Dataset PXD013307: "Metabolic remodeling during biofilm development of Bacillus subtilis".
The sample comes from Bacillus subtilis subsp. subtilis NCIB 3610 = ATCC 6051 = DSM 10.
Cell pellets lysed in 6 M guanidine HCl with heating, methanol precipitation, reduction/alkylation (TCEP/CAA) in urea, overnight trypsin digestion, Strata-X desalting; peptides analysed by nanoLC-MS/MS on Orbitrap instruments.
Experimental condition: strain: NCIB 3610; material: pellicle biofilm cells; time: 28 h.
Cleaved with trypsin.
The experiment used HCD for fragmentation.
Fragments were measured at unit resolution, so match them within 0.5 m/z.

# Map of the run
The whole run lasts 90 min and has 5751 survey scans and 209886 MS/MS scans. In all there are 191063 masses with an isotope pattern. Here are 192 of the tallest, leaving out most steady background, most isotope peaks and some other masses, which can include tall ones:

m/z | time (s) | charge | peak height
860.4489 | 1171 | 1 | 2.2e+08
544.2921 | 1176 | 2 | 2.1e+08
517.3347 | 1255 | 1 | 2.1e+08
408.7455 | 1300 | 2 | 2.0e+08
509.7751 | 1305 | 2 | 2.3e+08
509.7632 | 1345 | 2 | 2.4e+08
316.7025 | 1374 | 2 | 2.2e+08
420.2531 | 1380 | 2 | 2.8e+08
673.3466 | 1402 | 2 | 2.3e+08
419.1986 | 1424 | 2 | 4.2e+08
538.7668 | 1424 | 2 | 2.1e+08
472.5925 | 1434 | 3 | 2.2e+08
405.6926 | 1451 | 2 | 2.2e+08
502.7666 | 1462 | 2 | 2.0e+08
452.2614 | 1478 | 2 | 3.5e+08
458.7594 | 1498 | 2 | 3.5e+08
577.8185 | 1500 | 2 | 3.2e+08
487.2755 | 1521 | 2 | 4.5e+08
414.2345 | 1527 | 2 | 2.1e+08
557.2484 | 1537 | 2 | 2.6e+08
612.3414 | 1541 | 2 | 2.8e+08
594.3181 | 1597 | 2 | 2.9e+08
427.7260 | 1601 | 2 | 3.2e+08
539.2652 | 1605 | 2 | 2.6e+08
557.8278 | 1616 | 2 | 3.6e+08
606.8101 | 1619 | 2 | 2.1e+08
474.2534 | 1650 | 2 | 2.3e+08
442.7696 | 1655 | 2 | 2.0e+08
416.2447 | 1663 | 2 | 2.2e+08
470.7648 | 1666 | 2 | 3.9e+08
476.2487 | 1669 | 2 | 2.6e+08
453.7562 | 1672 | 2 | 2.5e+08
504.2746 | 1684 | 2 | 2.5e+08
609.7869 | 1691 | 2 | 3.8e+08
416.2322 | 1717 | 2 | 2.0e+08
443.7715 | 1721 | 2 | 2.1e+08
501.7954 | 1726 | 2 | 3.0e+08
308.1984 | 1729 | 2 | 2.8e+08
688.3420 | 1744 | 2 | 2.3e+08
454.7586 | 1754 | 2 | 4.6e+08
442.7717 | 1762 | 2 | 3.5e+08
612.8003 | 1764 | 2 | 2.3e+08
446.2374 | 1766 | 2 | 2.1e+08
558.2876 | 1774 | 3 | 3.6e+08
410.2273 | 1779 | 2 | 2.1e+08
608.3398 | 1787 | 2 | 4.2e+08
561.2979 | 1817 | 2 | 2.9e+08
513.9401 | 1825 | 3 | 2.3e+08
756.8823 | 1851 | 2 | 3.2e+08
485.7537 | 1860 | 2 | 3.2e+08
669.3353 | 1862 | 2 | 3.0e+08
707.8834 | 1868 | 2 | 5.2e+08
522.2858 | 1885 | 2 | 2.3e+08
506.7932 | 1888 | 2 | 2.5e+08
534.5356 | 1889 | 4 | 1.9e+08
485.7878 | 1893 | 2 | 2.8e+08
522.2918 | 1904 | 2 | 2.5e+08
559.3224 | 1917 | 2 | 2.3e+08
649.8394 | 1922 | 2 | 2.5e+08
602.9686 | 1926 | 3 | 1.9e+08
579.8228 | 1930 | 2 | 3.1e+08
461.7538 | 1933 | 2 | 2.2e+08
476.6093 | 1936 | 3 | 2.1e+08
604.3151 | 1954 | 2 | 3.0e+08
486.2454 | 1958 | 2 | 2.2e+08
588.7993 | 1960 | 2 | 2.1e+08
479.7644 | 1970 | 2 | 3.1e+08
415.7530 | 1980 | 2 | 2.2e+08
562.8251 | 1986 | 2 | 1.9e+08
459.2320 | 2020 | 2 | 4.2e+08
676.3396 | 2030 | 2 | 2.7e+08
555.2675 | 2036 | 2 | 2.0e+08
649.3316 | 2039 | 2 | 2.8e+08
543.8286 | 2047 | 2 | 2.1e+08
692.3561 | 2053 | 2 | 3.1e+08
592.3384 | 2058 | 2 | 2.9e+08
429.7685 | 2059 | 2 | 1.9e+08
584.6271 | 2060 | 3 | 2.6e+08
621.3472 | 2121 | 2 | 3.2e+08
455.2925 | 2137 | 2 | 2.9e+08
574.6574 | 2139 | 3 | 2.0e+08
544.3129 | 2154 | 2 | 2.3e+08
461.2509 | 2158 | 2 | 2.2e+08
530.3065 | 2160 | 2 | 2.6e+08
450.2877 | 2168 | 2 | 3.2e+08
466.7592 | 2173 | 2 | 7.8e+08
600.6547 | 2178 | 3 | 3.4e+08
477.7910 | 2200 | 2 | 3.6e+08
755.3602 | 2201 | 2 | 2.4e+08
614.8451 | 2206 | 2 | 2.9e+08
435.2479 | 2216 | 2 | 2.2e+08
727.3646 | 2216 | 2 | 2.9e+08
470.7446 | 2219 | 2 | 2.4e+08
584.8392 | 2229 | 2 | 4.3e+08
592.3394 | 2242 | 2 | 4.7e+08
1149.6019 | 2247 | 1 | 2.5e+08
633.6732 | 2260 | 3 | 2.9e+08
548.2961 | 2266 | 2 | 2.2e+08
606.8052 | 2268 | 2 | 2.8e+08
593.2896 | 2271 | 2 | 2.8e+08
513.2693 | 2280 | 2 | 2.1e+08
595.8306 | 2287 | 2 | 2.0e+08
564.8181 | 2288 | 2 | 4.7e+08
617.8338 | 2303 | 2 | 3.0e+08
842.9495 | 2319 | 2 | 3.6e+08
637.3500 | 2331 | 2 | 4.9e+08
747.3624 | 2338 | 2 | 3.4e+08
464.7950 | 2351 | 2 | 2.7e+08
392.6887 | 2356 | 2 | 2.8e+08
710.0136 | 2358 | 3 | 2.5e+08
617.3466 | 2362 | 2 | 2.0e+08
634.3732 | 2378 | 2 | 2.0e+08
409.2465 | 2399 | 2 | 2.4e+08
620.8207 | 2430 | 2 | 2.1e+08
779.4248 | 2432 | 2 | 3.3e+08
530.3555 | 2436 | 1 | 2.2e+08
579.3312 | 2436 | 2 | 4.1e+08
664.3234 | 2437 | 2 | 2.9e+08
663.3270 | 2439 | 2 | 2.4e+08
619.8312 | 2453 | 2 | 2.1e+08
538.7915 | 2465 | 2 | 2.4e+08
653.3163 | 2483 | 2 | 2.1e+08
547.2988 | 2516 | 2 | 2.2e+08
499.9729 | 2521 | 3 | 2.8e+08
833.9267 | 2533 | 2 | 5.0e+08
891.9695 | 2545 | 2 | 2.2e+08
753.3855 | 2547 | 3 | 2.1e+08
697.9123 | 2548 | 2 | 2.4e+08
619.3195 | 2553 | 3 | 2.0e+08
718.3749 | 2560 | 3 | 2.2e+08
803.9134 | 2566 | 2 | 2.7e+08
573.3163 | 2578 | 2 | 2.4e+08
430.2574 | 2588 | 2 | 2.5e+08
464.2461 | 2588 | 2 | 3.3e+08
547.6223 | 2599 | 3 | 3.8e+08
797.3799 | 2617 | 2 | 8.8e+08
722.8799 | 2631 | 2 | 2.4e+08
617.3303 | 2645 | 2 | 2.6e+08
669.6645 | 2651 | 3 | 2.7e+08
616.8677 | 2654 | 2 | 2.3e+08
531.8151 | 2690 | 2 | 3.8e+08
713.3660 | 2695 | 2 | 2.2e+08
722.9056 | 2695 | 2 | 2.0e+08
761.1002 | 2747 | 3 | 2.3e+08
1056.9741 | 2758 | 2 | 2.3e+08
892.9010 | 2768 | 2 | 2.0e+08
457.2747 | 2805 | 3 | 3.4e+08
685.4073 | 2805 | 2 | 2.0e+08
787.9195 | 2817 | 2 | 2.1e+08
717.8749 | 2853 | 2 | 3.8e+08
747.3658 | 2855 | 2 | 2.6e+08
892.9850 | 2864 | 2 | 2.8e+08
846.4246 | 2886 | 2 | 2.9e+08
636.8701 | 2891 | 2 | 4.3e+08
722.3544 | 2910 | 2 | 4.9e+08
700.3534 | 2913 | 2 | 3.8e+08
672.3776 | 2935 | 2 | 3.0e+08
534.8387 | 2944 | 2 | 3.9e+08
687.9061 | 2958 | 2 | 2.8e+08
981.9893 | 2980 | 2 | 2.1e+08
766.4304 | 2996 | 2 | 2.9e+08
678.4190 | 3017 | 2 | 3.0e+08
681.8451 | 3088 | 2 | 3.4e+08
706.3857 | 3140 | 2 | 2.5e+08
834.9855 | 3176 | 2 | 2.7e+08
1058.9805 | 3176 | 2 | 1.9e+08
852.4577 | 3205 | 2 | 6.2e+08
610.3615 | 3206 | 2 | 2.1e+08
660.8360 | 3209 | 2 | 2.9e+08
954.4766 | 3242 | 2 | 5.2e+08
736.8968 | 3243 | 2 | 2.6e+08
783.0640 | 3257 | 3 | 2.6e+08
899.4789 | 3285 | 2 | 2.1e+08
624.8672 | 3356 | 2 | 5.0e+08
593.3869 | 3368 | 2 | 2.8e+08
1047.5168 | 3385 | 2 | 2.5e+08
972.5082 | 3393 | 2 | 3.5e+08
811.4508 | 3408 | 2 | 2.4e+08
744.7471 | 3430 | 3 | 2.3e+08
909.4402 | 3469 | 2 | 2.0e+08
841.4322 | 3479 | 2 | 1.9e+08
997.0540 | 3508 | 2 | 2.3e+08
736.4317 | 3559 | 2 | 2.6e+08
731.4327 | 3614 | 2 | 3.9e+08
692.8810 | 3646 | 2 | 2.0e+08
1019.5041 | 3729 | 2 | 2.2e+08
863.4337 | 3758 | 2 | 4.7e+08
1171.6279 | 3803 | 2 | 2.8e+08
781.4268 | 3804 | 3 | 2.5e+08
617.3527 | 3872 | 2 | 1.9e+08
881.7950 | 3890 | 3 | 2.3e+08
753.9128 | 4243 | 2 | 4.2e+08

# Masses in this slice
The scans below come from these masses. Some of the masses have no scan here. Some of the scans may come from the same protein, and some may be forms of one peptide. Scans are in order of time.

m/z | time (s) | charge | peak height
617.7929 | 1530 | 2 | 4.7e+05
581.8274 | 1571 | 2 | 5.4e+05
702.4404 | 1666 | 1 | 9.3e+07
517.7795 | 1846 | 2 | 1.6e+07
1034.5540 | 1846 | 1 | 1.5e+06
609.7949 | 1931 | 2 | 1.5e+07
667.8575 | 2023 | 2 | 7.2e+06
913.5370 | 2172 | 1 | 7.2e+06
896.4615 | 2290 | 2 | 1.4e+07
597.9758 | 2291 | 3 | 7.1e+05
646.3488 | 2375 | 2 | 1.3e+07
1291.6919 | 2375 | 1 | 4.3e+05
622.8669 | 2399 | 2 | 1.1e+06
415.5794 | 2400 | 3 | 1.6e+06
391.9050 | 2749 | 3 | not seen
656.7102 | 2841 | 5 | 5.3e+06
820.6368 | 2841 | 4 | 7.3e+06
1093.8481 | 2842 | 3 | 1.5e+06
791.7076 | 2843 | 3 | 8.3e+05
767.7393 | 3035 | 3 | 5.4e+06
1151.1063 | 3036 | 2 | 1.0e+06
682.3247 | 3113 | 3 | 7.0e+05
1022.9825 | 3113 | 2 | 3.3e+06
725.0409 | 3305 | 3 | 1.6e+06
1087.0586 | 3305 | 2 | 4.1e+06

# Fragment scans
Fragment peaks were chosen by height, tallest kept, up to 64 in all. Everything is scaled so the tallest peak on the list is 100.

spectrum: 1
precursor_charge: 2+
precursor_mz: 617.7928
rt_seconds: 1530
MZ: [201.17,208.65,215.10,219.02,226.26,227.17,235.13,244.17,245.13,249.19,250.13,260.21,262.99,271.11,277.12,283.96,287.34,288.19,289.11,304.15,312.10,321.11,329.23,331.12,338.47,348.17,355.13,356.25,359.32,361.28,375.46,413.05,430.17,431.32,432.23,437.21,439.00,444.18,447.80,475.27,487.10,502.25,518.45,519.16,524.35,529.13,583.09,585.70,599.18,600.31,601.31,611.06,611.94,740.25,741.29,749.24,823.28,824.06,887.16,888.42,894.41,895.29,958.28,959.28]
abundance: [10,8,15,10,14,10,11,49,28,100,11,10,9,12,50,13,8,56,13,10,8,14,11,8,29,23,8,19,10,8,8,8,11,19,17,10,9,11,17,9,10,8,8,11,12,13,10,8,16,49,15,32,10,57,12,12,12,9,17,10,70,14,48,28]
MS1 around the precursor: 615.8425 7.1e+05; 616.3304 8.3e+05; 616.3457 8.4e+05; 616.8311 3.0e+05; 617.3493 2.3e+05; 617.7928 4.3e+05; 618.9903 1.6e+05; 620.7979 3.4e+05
Match: LYAM[Oxidation]ESSVYR
Probability: 99%
Marked peaks: a2 = 249.19, b2 = 277.12, y2-NH3 = 321.11, b3-NH3 = 331.12, b3 = 348.17, y3 = 437.21, y7++ = 444.18, y4 = 524.35, y5 = 611.06, y5 M+1 = 611.94, y6 = 740.25, y6 M+1 = 741.29, y7 = 887.16, y8 = 958.28, y8 M+1 = 959.28

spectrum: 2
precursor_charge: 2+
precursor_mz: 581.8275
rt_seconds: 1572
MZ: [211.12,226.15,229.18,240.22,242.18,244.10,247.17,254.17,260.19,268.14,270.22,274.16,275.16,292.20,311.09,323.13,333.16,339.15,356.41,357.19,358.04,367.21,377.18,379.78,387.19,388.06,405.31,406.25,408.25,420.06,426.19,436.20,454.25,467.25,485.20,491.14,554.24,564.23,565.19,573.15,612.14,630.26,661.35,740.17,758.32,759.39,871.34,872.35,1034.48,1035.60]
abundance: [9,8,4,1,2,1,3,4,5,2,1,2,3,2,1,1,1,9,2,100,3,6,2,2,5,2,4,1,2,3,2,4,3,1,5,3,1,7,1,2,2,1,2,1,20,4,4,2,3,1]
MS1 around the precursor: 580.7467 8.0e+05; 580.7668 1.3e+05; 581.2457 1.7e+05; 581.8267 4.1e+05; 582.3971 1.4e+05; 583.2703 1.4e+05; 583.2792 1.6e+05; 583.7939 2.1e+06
Match: KYLPGLASGEK
Probability: 99%
Marked peaks: b2-H2O = 274.16, b2-NH3 = 275.16, b3-H2O = 387.19, b3 = 405.31, b3 M+1 = 406.25, y4 = 420.06, y9++ = 436.20, b4-NH3 = 485.20, y5 = 491.14, y8 = 758.32, y8 M+1 = 759.39, y9 = 871.34, y9 M+1 = 872.35, y10 = 1034.48, y10 M+1 = 1035.60

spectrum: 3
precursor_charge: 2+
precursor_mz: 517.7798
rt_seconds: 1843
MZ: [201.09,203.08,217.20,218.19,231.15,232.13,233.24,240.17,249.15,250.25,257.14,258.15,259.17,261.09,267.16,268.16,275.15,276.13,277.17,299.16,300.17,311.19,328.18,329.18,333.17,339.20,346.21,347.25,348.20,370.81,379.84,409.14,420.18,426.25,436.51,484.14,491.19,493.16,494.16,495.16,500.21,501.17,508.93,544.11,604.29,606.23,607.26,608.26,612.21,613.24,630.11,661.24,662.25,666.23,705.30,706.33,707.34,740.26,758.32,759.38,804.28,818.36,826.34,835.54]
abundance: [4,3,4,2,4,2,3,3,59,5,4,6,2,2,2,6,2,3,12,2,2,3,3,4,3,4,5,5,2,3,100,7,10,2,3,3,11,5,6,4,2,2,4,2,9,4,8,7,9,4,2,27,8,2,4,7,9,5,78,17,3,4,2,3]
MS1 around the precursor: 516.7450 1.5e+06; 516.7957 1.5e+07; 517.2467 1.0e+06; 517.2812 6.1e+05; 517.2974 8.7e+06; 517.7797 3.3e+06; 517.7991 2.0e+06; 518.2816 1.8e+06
Against scan 2, the neutral mass is about 128.10 Da lighter. Recurring here: scan 2's y4, y5 and y8. Moved by the same mass: scan 2's b3 to 277.17 (b2 here).
Match: YLPGLASGEK
Probability: 99%
Marked peaks: a2 = 249.15, y2-H2O = 258.15, y2 = 276.13, b2 = 277.17, y3 = 333.17, a3 = 346.21, y8++ = 379.84, y4 = 420.18, y5 = 491.19, y6 = 604.29, y7 = 661.24, y7 M+1 = 662.25, y8 = 758.32, b8 = 759.38

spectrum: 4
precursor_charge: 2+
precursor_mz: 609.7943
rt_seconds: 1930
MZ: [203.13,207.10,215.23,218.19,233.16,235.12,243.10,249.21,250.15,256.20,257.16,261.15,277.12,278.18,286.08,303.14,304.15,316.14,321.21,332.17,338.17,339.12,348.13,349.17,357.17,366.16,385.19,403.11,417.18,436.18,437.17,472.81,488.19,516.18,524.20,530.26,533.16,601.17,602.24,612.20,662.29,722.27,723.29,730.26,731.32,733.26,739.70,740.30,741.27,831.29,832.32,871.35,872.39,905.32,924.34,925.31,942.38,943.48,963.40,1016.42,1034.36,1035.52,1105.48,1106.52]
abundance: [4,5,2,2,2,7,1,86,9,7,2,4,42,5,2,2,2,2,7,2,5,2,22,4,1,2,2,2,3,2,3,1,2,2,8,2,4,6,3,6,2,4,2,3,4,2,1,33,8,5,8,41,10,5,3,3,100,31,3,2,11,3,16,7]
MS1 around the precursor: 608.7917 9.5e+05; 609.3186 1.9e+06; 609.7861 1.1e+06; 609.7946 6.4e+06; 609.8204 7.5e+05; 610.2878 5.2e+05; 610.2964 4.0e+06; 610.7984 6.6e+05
Compared with scan 1, the neutral mass is about 16.00 Da lighter. Shared peaks include scan 1's b2, b3, y3, y4 and y6. Moved by the same mass: scan 1's y7 to 871.35, y8 to 942.38.
Match: LYAMESSVYR
Probability: 99%
Marked peaks: a2 = 249.21, b2 = 277.12, y2-NH3 = 321.21, y2 = 338.17, b3 = 348.13, y3 = 437.17, y4 = 524.20, y6-H2O = 722.27, y6 = 740.30, y6 M+1 = 741.27, y7 = 871.35, y7 M+1 = 872.39, y8-H2O = 924.34, y8 = 942.38, y8 M+1 = 943.48, y9 = 1105.48, y9 M+1 = 1106.52

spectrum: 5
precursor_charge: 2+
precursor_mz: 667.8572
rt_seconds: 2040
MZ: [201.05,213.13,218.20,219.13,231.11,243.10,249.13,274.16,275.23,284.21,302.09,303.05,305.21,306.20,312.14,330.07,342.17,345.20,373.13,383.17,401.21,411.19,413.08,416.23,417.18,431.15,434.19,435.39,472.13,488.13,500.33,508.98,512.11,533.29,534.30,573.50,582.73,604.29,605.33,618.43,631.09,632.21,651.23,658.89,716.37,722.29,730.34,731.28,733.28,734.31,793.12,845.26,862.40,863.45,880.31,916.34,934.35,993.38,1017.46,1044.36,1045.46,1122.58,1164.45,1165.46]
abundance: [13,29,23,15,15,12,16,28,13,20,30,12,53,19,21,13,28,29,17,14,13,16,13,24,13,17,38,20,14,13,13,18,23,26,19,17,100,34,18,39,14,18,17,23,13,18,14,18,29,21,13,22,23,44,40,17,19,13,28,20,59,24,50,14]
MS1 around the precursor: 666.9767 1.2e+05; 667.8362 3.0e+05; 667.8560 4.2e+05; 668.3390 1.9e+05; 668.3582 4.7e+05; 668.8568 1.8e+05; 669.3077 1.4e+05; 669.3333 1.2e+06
Match: VIELSAAYANQR
Probability: 99%
Marked peaks: b2 = 213.13, b3 = 342.17, y4 = 488.13, y11++ = 618.43, y5 = 651.23, p-H2O++ = 658.89, y6 = 722.29, y8-H2O = 862.40, y8 = 880.31, y9 = 993.38, y10 = 1122.58

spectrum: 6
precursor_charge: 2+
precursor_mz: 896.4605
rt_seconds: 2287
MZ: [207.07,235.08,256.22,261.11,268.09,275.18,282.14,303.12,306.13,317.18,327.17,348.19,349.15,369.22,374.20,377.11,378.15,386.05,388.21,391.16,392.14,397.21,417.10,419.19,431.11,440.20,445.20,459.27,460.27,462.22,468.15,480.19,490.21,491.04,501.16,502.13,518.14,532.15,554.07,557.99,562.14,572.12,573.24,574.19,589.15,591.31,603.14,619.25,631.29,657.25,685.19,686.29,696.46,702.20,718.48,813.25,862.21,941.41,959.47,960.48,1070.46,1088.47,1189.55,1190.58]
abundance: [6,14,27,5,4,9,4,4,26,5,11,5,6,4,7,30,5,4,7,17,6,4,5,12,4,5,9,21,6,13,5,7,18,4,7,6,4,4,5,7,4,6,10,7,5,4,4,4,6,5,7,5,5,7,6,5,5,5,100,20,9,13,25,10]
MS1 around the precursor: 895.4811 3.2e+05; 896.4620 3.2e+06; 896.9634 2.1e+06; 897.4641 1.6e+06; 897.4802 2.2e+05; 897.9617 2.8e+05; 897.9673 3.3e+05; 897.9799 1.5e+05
Match: IAAYALTEPGSGSDALGAK
Probability: 99%
Marked peaks: b3 = 256.22, y3 = 275.18, y4 = 388.21, a4 = 391.16, b4 = 419.19, y5 = 459.27, y5 M+1 = 460.27, a5 = 462.22, y11++ = 480.19, b5 = 490.21, b5 M+1 = 491.04, y8 = 718.48, y11-H2O = 941.41, y11 = 959.47, y11 M+1 = 960.48, y12-H2O = 1070.46, y12 = 1088.47, y13 = 1189.55, y13 M+1 = 1190.58

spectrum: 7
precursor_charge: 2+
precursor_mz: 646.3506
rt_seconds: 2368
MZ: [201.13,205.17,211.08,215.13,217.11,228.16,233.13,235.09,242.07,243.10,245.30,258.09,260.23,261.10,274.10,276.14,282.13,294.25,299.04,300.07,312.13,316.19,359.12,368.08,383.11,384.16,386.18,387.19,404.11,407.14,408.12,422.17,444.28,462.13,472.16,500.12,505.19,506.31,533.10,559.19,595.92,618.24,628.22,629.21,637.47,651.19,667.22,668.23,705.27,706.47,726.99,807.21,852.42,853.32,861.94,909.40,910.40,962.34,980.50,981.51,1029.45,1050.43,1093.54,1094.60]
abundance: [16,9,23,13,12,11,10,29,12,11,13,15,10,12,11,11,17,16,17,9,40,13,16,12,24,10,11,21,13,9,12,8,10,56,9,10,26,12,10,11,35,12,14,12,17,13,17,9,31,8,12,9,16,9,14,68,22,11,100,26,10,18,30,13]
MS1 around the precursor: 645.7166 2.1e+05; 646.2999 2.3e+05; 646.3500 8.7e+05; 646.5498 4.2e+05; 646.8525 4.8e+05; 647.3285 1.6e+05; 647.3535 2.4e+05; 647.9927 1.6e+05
Match: TPIAGFSLTQEK
Probability: 99%
Marked peaks: y2-H2O = 258.09, y2 = 276.14, b3 = 312.13, b4 = 383.11, y3-H2O = 386.18, y3 = 404.11, b5-H2O = 422.17, y4 = 505.19, y4 M+1 = 506.31, y11++ = 595.92, y5 = 618.24, p-H2O++ = 637.47, y6 = 705.27, y6 M+1 = 706.47, y7 = 852.42, y7 M+1 = 853.32, y8 = 909.40, y8 M+1 = 910.40, y9 = 980.50, y9 M+1 = 981.51, y10 = 1093.54, y10 M+1 = 1094.60

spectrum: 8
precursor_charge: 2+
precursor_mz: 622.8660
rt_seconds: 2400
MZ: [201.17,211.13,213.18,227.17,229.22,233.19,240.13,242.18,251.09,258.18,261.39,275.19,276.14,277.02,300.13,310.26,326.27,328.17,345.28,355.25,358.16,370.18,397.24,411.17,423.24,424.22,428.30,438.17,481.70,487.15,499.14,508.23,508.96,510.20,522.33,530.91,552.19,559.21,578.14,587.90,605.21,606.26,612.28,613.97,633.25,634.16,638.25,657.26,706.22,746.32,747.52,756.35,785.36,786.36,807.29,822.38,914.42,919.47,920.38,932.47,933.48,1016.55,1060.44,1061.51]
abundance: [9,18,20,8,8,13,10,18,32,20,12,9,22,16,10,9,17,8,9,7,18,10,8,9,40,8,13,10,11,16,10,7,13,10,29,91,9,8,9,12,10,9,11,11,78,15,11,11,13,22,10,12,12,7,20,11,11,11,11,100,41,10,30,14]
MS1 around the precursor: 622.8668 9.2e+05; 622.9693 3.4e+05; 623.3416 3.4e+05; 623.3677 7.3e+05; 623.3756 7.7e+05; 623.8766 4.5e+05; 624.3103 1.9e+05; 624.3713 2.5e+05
Match: ALKGELPLFEK
Probability: 99%
Marked peaks: y2 = 276.14, b7++ = 355.25, b4 = 370.18, y3 = 423.24, y3 M+1 = 424.22, y7++ = 438.17, b5 = 499.14, y9++ = 530.91, b6 = 612.28, p-H2O++ = 613.97, y5 = 633.25, y5 M+1 = 634.16, y6 = 746.32, y6 M+1 = 747.52, b8 = 822.38, y8-H2O = 914.42, y8 = 932.47, y8 M+1 = 933.48, y9 = 1060.44, y9 M+1 = 1061.51

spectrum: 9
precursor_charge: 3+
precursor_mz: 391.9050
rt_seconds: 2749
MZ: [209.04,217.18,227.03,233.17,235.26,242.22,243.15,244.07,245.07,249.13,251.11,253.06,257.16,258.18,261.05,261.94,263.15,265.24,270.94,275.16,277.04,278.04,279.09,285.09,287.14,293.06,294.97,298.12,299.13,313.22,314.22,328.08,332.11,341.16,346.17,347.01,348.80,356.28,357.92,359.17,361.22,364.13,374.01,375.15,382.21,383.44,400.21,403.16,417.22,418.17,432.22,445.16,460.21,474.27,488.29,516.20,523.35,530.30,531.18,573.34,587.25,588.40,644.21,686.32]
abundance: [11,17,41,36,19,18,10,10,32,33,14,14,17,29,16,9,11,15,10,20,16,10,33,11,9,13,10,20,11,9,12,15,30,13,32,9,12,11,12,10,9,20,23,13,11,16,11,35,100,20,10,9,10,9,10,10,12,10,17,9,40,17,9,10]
Match: IALFAAGLAAQK
Probability: 99%
Marked peaks: y2 = 275.16, b3 = 298.12, y3 = 346.17, y4-NH3 = 400.21, y4 = 417.22, y4 M+1 = 418.17, b4 = 445.16, b5 = 516.20, y5 = 530.30, y6 or b6 = 587.25

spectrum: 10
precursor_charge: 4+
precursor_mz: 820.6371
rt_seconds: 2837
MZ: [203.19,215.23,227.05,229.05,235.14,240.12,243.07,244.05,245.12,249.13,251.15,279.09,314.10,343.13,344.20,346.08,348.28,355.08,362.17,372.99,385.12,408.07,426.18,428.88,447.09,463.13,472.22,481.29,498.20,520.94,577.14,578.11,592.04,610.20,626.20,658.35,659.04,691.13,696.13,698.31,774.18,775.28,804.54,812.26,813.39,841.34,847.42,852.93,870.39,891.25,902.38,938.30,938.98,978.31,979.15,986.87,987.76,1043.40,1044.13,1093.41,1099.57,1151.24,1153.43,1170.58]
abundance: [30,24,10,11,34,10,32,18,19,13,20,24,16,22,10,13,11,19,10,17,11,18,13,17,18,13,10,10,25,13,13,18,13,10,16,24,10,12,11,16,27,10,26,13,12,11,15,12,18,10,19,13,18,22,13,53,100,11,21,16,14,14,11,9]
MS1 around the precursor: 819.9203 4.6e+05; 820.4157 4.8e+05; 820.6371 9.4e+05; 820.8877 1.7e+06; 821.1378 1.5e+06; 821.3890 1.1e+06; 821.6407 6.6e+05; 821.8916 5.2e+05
Match: TTEDYIEQDVLPHIDDIENHQFEHSVR
Probability: 99%
Marked peaks: b2 = 203.19, b3-H2O or y5++ = 314.10, y3-H2O = 343.13, b4 = 447.09, y4 = 498.20, b5 = 610.20, y11++ = 698.31, y6 = 774.18, y6 M+1 = 775.28, y14++ = 870.39, y7 = 902.38, y15++ = 938.30, y16++ = 986.87, y17++ = 1043.40, y9 = 1153.43

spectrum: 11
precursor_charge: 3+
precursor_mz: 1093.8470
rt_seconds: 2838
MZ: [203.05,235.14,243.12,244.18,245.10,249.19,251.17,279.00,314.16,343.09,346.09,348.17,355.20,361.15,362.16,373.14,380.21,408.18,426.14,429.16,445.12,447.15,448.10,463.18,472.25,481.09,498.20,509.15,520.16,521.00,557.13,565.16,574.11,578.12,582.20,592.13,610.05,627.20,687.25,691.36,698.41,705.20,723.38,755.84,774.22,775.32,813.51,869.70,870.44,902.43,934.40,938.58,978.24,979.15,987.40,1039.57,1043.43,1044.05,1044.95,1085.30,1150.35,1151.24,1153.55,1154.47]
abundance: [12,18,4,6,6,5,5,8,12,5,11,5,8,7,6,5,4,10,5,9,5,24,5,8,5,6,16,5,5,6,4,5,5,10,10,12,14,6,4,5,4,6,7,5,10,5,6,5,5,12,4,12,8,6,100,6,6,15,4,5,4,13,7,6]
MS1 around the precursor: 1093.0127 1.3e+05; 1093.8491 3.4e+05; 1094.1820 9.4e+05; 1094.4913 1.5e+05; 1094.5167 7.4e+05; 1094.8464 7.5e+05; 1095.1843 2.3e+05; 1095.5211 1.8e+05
The same neutral mass as scan 10, in a different charge state and at about the same time. Recurring here: that scan's b4, b5, y4, y6, y7, y9, y15++ and y17++.
Match: TTEDYIEQDVLPHIDDIENHQFEHSVR
Probability: 99%
Marked peaks: b2 = 203.05, y5++ or b3-H2O = 314.16, y3 = 361.15, b4-H2O = 429.16, b4 = 447.15, b4 M+1 = 448.10, y4 = 498.20, y8++ = 520.16, a5 = 582.20, b5-H2O = 592.13, b5 = 610.05, y5 = 627.20, y12++ = 755.84, y6 = 774.22, y6 M+1 = 775.32, y13++ = 813.51, y7 = 902.43, y15++ = 938.58, y16++ = 987.40, y8 = 1039.57, y17++ = 1043.43, y9 = 1153.55, y9 M+1 = 1154.47

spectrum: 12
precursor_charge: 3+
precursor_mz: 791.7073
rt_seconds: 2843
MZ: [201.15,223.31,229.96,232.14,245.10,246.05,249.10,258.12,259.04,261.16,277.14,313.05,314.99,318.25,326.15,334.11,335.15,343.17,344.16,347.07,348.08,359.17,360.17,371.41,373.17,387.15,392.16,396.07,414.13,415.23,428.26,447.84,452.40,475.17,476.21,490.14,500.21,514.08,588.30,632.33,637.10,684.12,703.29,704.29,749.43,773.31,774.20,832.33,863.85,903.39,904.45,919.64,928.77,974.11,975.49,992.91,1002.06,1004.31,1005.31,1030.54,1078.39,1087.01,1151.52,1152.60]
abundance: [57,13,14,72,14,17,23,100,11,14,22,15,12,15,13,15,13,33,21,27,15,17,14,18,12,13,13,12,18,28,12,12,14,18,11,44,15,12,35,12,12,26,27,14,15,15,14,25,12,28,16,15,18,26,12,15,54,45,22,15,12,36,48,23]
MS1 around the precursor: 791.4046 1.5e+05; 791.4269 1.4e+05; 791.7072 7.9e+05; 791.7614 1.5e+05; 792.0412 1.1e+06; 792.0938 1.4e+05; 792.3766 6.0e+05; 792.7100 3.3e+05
Match: TVGLFEDNMSQFTAEDLKDGR
Probability: 99%
Marked peaks: b2 = 201.15, y2 = 232.14, b3 = 258.12, a4 = 343.17, y3 = 347.07, y8++ = 452.40, y4 = 475.17, b5-H2O or y13+++ = 500.21, y5 = 588.30, y12++ = 684.12, y6 = 703.29, y6 M+1 = 704.29, y13++ = 749.43, y7 = 832.33, y15++ = 863.85, y8 = 903.39, y8 M+1 = 904.45, y17++ = 1002.06, y9 = 1004.31, y9 M+1 = 1005.31, y19++ = 1087.01, y10 = 1151.52, y10 M+1 = 1152.60

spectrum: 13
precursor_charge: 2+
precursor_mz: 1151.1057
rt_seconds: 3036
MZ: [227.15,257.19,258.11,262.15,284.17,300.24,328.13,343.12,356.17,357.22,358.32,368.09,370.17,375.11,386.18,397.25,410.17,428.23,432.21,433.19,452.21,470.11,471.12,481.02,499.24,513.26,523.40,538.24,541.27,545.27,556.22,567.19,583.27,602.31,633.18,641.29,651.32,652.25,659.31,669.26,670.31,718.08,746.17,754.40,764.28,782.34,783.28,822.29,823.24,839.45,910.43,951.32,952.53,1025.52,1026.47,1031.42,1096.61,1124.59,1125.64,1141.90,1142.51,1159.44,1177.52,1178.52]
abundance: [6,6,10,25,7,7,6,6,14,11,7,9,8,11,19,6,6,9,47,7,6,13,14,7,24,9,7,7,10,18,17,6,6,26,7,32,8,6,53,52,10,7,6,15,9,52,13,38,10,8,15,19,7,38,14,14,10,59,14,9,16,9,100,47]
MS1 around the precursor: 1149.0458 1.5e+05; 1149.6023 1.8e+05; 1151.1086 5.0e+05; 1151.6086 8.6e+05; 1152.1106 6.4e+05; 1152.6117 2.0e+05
Match: KAGELGLLGADVPEEYGGLGLDK
Probability: 99%
Marked peaks: b3 = 257.19, y2 = 262.15, b4-H2O = 368.09, y3 = 375.11, b4 = 386.18, y4 = 432.21, y4 M+1 = 433.19, b5 = 499.24, b11++ = 513.26, b6-H2O = 538.24, y5 = 545.27, b6 = 556.22, y6 = 602.31, y7-H2O or a7 = 641.29, b7-H2O = 651.32, y7 = 659.31, b7 = 669.26, b7 M+1 = 670.31, a8 = 754.40, b8 = 782.34, b8 M+1 = 783.28, y8 = 822.29, y8 M+1 = 823.24, b9 = 839.45, b10 = 910.43, y9 = 951.32, b11 = 1025.52, b11 M+1 = 1026.47, a12 = 1096.61, b12 = 1124.59, b12 M+1 = 1125.64, p-H2O++ = 1141.90, y11 = 1177.52, y11 M+1 = 1178.52

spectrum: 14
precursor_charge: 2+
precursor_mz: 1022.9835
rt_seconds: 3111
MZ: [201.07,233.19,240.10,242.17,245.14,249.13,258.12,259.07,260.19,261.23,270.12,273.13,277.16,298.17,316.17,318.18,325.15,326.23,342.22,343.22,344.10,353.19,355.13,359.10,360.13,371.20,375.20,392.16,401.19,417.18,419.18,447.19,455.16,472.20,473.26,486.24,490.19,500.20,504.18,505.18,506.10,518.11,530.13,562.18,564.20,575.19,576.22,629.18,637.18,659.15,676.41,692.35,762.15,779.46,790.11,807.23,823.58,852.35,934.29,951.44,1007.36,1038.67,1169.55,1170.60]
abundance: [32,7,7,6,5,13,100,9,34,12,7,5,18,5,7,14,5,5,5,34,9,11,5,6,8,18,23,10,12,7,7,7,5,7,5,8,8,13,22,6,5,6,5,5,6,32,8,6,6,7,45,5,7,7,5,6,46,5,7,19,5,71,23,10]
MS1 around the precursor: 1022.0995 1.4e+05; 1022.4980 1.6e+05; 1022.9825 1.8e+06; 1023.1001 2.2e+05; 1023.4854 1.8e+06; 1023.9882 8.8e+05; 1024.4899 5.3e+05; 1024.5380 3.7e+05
Relative to scan 12, the neutral mass is about 328.15 Da lighter. The peaks in common include scan 12's b2 and b3. Moved by the same mass: that scan's y5 to 260.19 (y2 here), y6 to 375.20 (y3 here), y7 to 504.18 (y4 here), y8 to 575.19 (y5 here), y9 to 676.41 (y6 here).
Match: TVGLFEDNMSQFTAEDLK
Probability: 99%
Marked peaks: b2 = 201.07, b3-H2O = 240.10, y2-H2O = 242.17, b3 = 258.12, y2 = 260.19, a4 = 343.22, b4-H2O = 353.19, b4 = 371.20, y3 = 375.20, y4-H2O = 486.24, a5 = 490.19, b5-H2O = 500.20, y4 = 504.18, y4 M+1 = 505.18, y5 = 575.19, y5 M+1 = 576.22, y6 = 676.41, y7 = 823.58, y8 = 951.44, b9 = 1007.36, y9 = 1038.67, y10 = 1169.55, y10 M+1 = 1170.60

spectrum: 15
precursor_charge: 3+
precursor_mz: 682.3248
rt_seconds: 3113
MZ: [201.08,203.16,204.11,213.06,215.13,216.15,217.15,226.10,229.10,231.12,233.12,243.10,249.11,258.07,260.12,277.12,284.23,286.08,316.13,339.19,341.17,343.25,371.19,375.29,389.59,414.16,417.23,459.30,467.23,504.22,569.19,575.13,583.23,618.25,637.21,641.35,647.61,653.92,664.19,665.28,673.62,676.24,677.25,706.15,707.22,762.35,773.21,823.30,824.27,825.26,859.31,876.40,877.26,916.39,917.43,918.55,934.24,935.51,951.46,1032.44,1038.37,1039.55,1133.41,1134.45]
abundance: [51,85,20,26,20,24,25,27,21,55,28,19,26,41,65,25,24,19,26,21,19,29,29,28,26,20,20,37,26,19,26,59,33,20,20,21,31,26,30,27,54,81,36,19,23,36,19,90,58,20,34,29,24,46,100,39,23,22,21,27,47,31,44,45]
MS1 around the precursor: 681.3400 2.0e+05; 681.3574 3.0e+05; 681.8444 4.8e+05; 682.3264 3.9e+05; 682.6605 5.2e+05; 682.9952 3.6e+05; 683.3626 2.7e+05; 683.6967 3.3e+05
The same neutral mass as scan 14, at another charge and at about the same time. Recurring here: scan 14's y2, y3, y4, y5, y6, y7, y8 and y9.
Match: TVGLFEDNMSQFTAEDLK
Probability: 99%
Marked peaks: b2 = 201.08, y2-NH3 = 243.10, b3 = 258.07, y2 = 260.12, b4 = 371.19, y3 = 375.29, y4 = 504.22, y5 = 575.13, y6 = 676.24, y6 M+1 = 677.25, b7 or b14-H2O++ = 762.35, y7 = 823.30, y7 M+1 = 824.27, b8-NH3 = 859.31, b8 = 876.40, y8 = 951.46, y9 = 1038.37, y9 M+1 = 1039.55

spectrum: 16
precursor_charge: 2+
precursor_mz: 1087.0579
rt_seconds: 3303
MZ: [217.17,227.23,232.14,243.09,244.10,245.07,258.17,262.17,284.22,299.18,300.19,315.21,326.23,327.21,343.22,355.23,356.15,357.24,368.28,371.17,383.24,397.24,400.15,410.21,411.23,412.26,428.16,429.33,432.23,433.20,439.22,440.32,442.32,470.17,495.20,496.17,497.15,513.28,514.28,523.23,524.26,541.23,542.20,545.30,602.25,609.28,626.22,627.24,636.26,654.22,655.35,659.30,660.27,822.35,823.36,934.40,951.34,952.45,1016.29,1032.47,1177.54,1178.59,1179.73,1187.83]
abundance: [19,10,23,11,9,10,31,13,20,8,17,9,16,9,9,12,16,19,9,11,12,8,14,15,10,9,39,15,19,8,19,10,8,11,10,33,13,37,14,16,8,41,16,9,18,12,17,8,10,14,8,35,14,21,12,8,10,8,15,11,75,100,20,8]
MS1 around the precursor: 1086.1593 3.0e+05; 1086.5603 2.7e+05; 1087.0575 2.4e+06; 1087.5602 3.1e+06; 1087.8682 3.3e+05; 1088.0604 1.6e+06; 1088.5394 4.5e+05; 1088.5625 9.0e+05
Relative to scan 13, the neutral mass is about 128.10 Da lighter. Shared peaks include that scan's y2, y4, y5, y6, y7, y8, y9 and y11. Moved by the same mass: scan 13's b4 to 258.17 (b3 here), b5 to 371.17 (b4 here), b6 to 428.16 (b5 here), b7 to 541.23 (b6 here), b8 to 654.22 (b7 here).
Match: AGELGLLGADVPEEYGGLGLDK
Probability: 99%
Marked peaks: y2-NH3 = 245.07, b3 = 258.17, y2 = 262.17, a4 = 343.22, b4 = 371.17, a5 = 400.15, b5-H2O = 410.21, b5 = 428.16, b5 M+1 = 429.33, y4 = 432.23, a6 = 513.28, b6-H2O = 523.23, b6 = 541.23, b6 M+1 = 542.20, y5 = 545.30, y6 = 602.25, b7-H2O = 636.26, b7 = 654.22, y7 = 659.30, y7 M+1 = 660.27, y8 = 822.35, y8 M+1 = 823.36, y9-NH3 = 934.40, y9 = 951.34, y11 = 1177.54

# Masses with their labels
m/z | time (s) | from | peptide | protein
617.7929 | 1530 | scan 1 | LYAM[Oxidation]ESSVYR | fadE
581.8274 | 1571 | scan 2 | KYLPGLASGEK | fadE
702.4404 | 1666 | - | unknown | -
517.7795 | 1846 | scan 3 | YLPGLASGEK | fadE
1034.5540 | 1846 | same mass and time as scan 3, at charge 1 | YLPGLASGEK | fadE
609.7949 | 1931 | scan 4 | LYAMESSVYR | fadE
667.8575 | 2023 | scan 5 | VIELSAAYANQR | fadE
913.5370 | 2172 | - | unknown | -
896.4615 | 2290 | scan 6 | IAAYALTEPGSGSDALGAK | fadE
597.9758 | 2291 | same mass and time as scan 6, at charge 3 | IAAYALTEPGSGSDALGAK | fadE
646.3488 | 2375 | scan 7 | TPIAGFSLTQEK | fadE
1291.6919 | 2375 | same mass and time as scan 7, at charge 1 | TPIAGFSLTQEK | fadE
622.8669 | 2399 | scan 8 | ALKGELPLFEK | fadE
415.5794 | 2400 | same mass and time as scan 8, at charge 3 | ALKGELPLFEK | fadE
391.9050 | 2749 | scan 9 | IALFAAGLAAQK | fadE
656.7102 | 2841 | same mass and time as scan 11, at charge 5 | TTEDYIEQDVLPHIDDIENHQFEHSVR | fadE
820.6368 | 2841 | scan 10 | TTEDYIEQDVLPHIDDIENHQFEHSVR | fadE
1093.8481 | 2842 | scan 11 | TTEDYIEQDVLPHIDDIENHQFEHSVR | fadE
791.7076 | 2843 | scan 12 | TVGLFEDNMSQFTAEDLKDGR | fadE
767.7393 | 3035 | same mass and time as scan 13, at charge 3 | KAGELGLLGADVPEEYGGLGLDK | fadE
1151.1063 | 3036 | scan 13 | KAGELGLLGADVPEEYGGLGLDK | fadE
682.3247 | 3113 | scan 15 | TVGLFEDNMSQFTAEDLK | fadE
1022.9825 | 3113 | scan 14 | TVGLFEDNMSQFTAEDLK | fadE
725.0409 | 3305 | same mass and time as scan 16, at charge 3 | AGELGLLGADVPEEYGGLGLDK | fadE
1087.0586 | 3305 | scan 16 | AGELGLLGADVPEEYGGLGLDK | fadE

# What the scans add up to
- Scans 1, 2, 3, 4, 5, 6, 7, 8, 9, 10, 11, 12, 13, 14, 15 and 16: 13 peptides of Probable acyl-CoA dehydrogenase (fadE, O32176). These scans cover residues 40-66, 70-92, 134-163, 280-291, 296-307, 315-345, 423-433 and 467-478 of its 594 residues.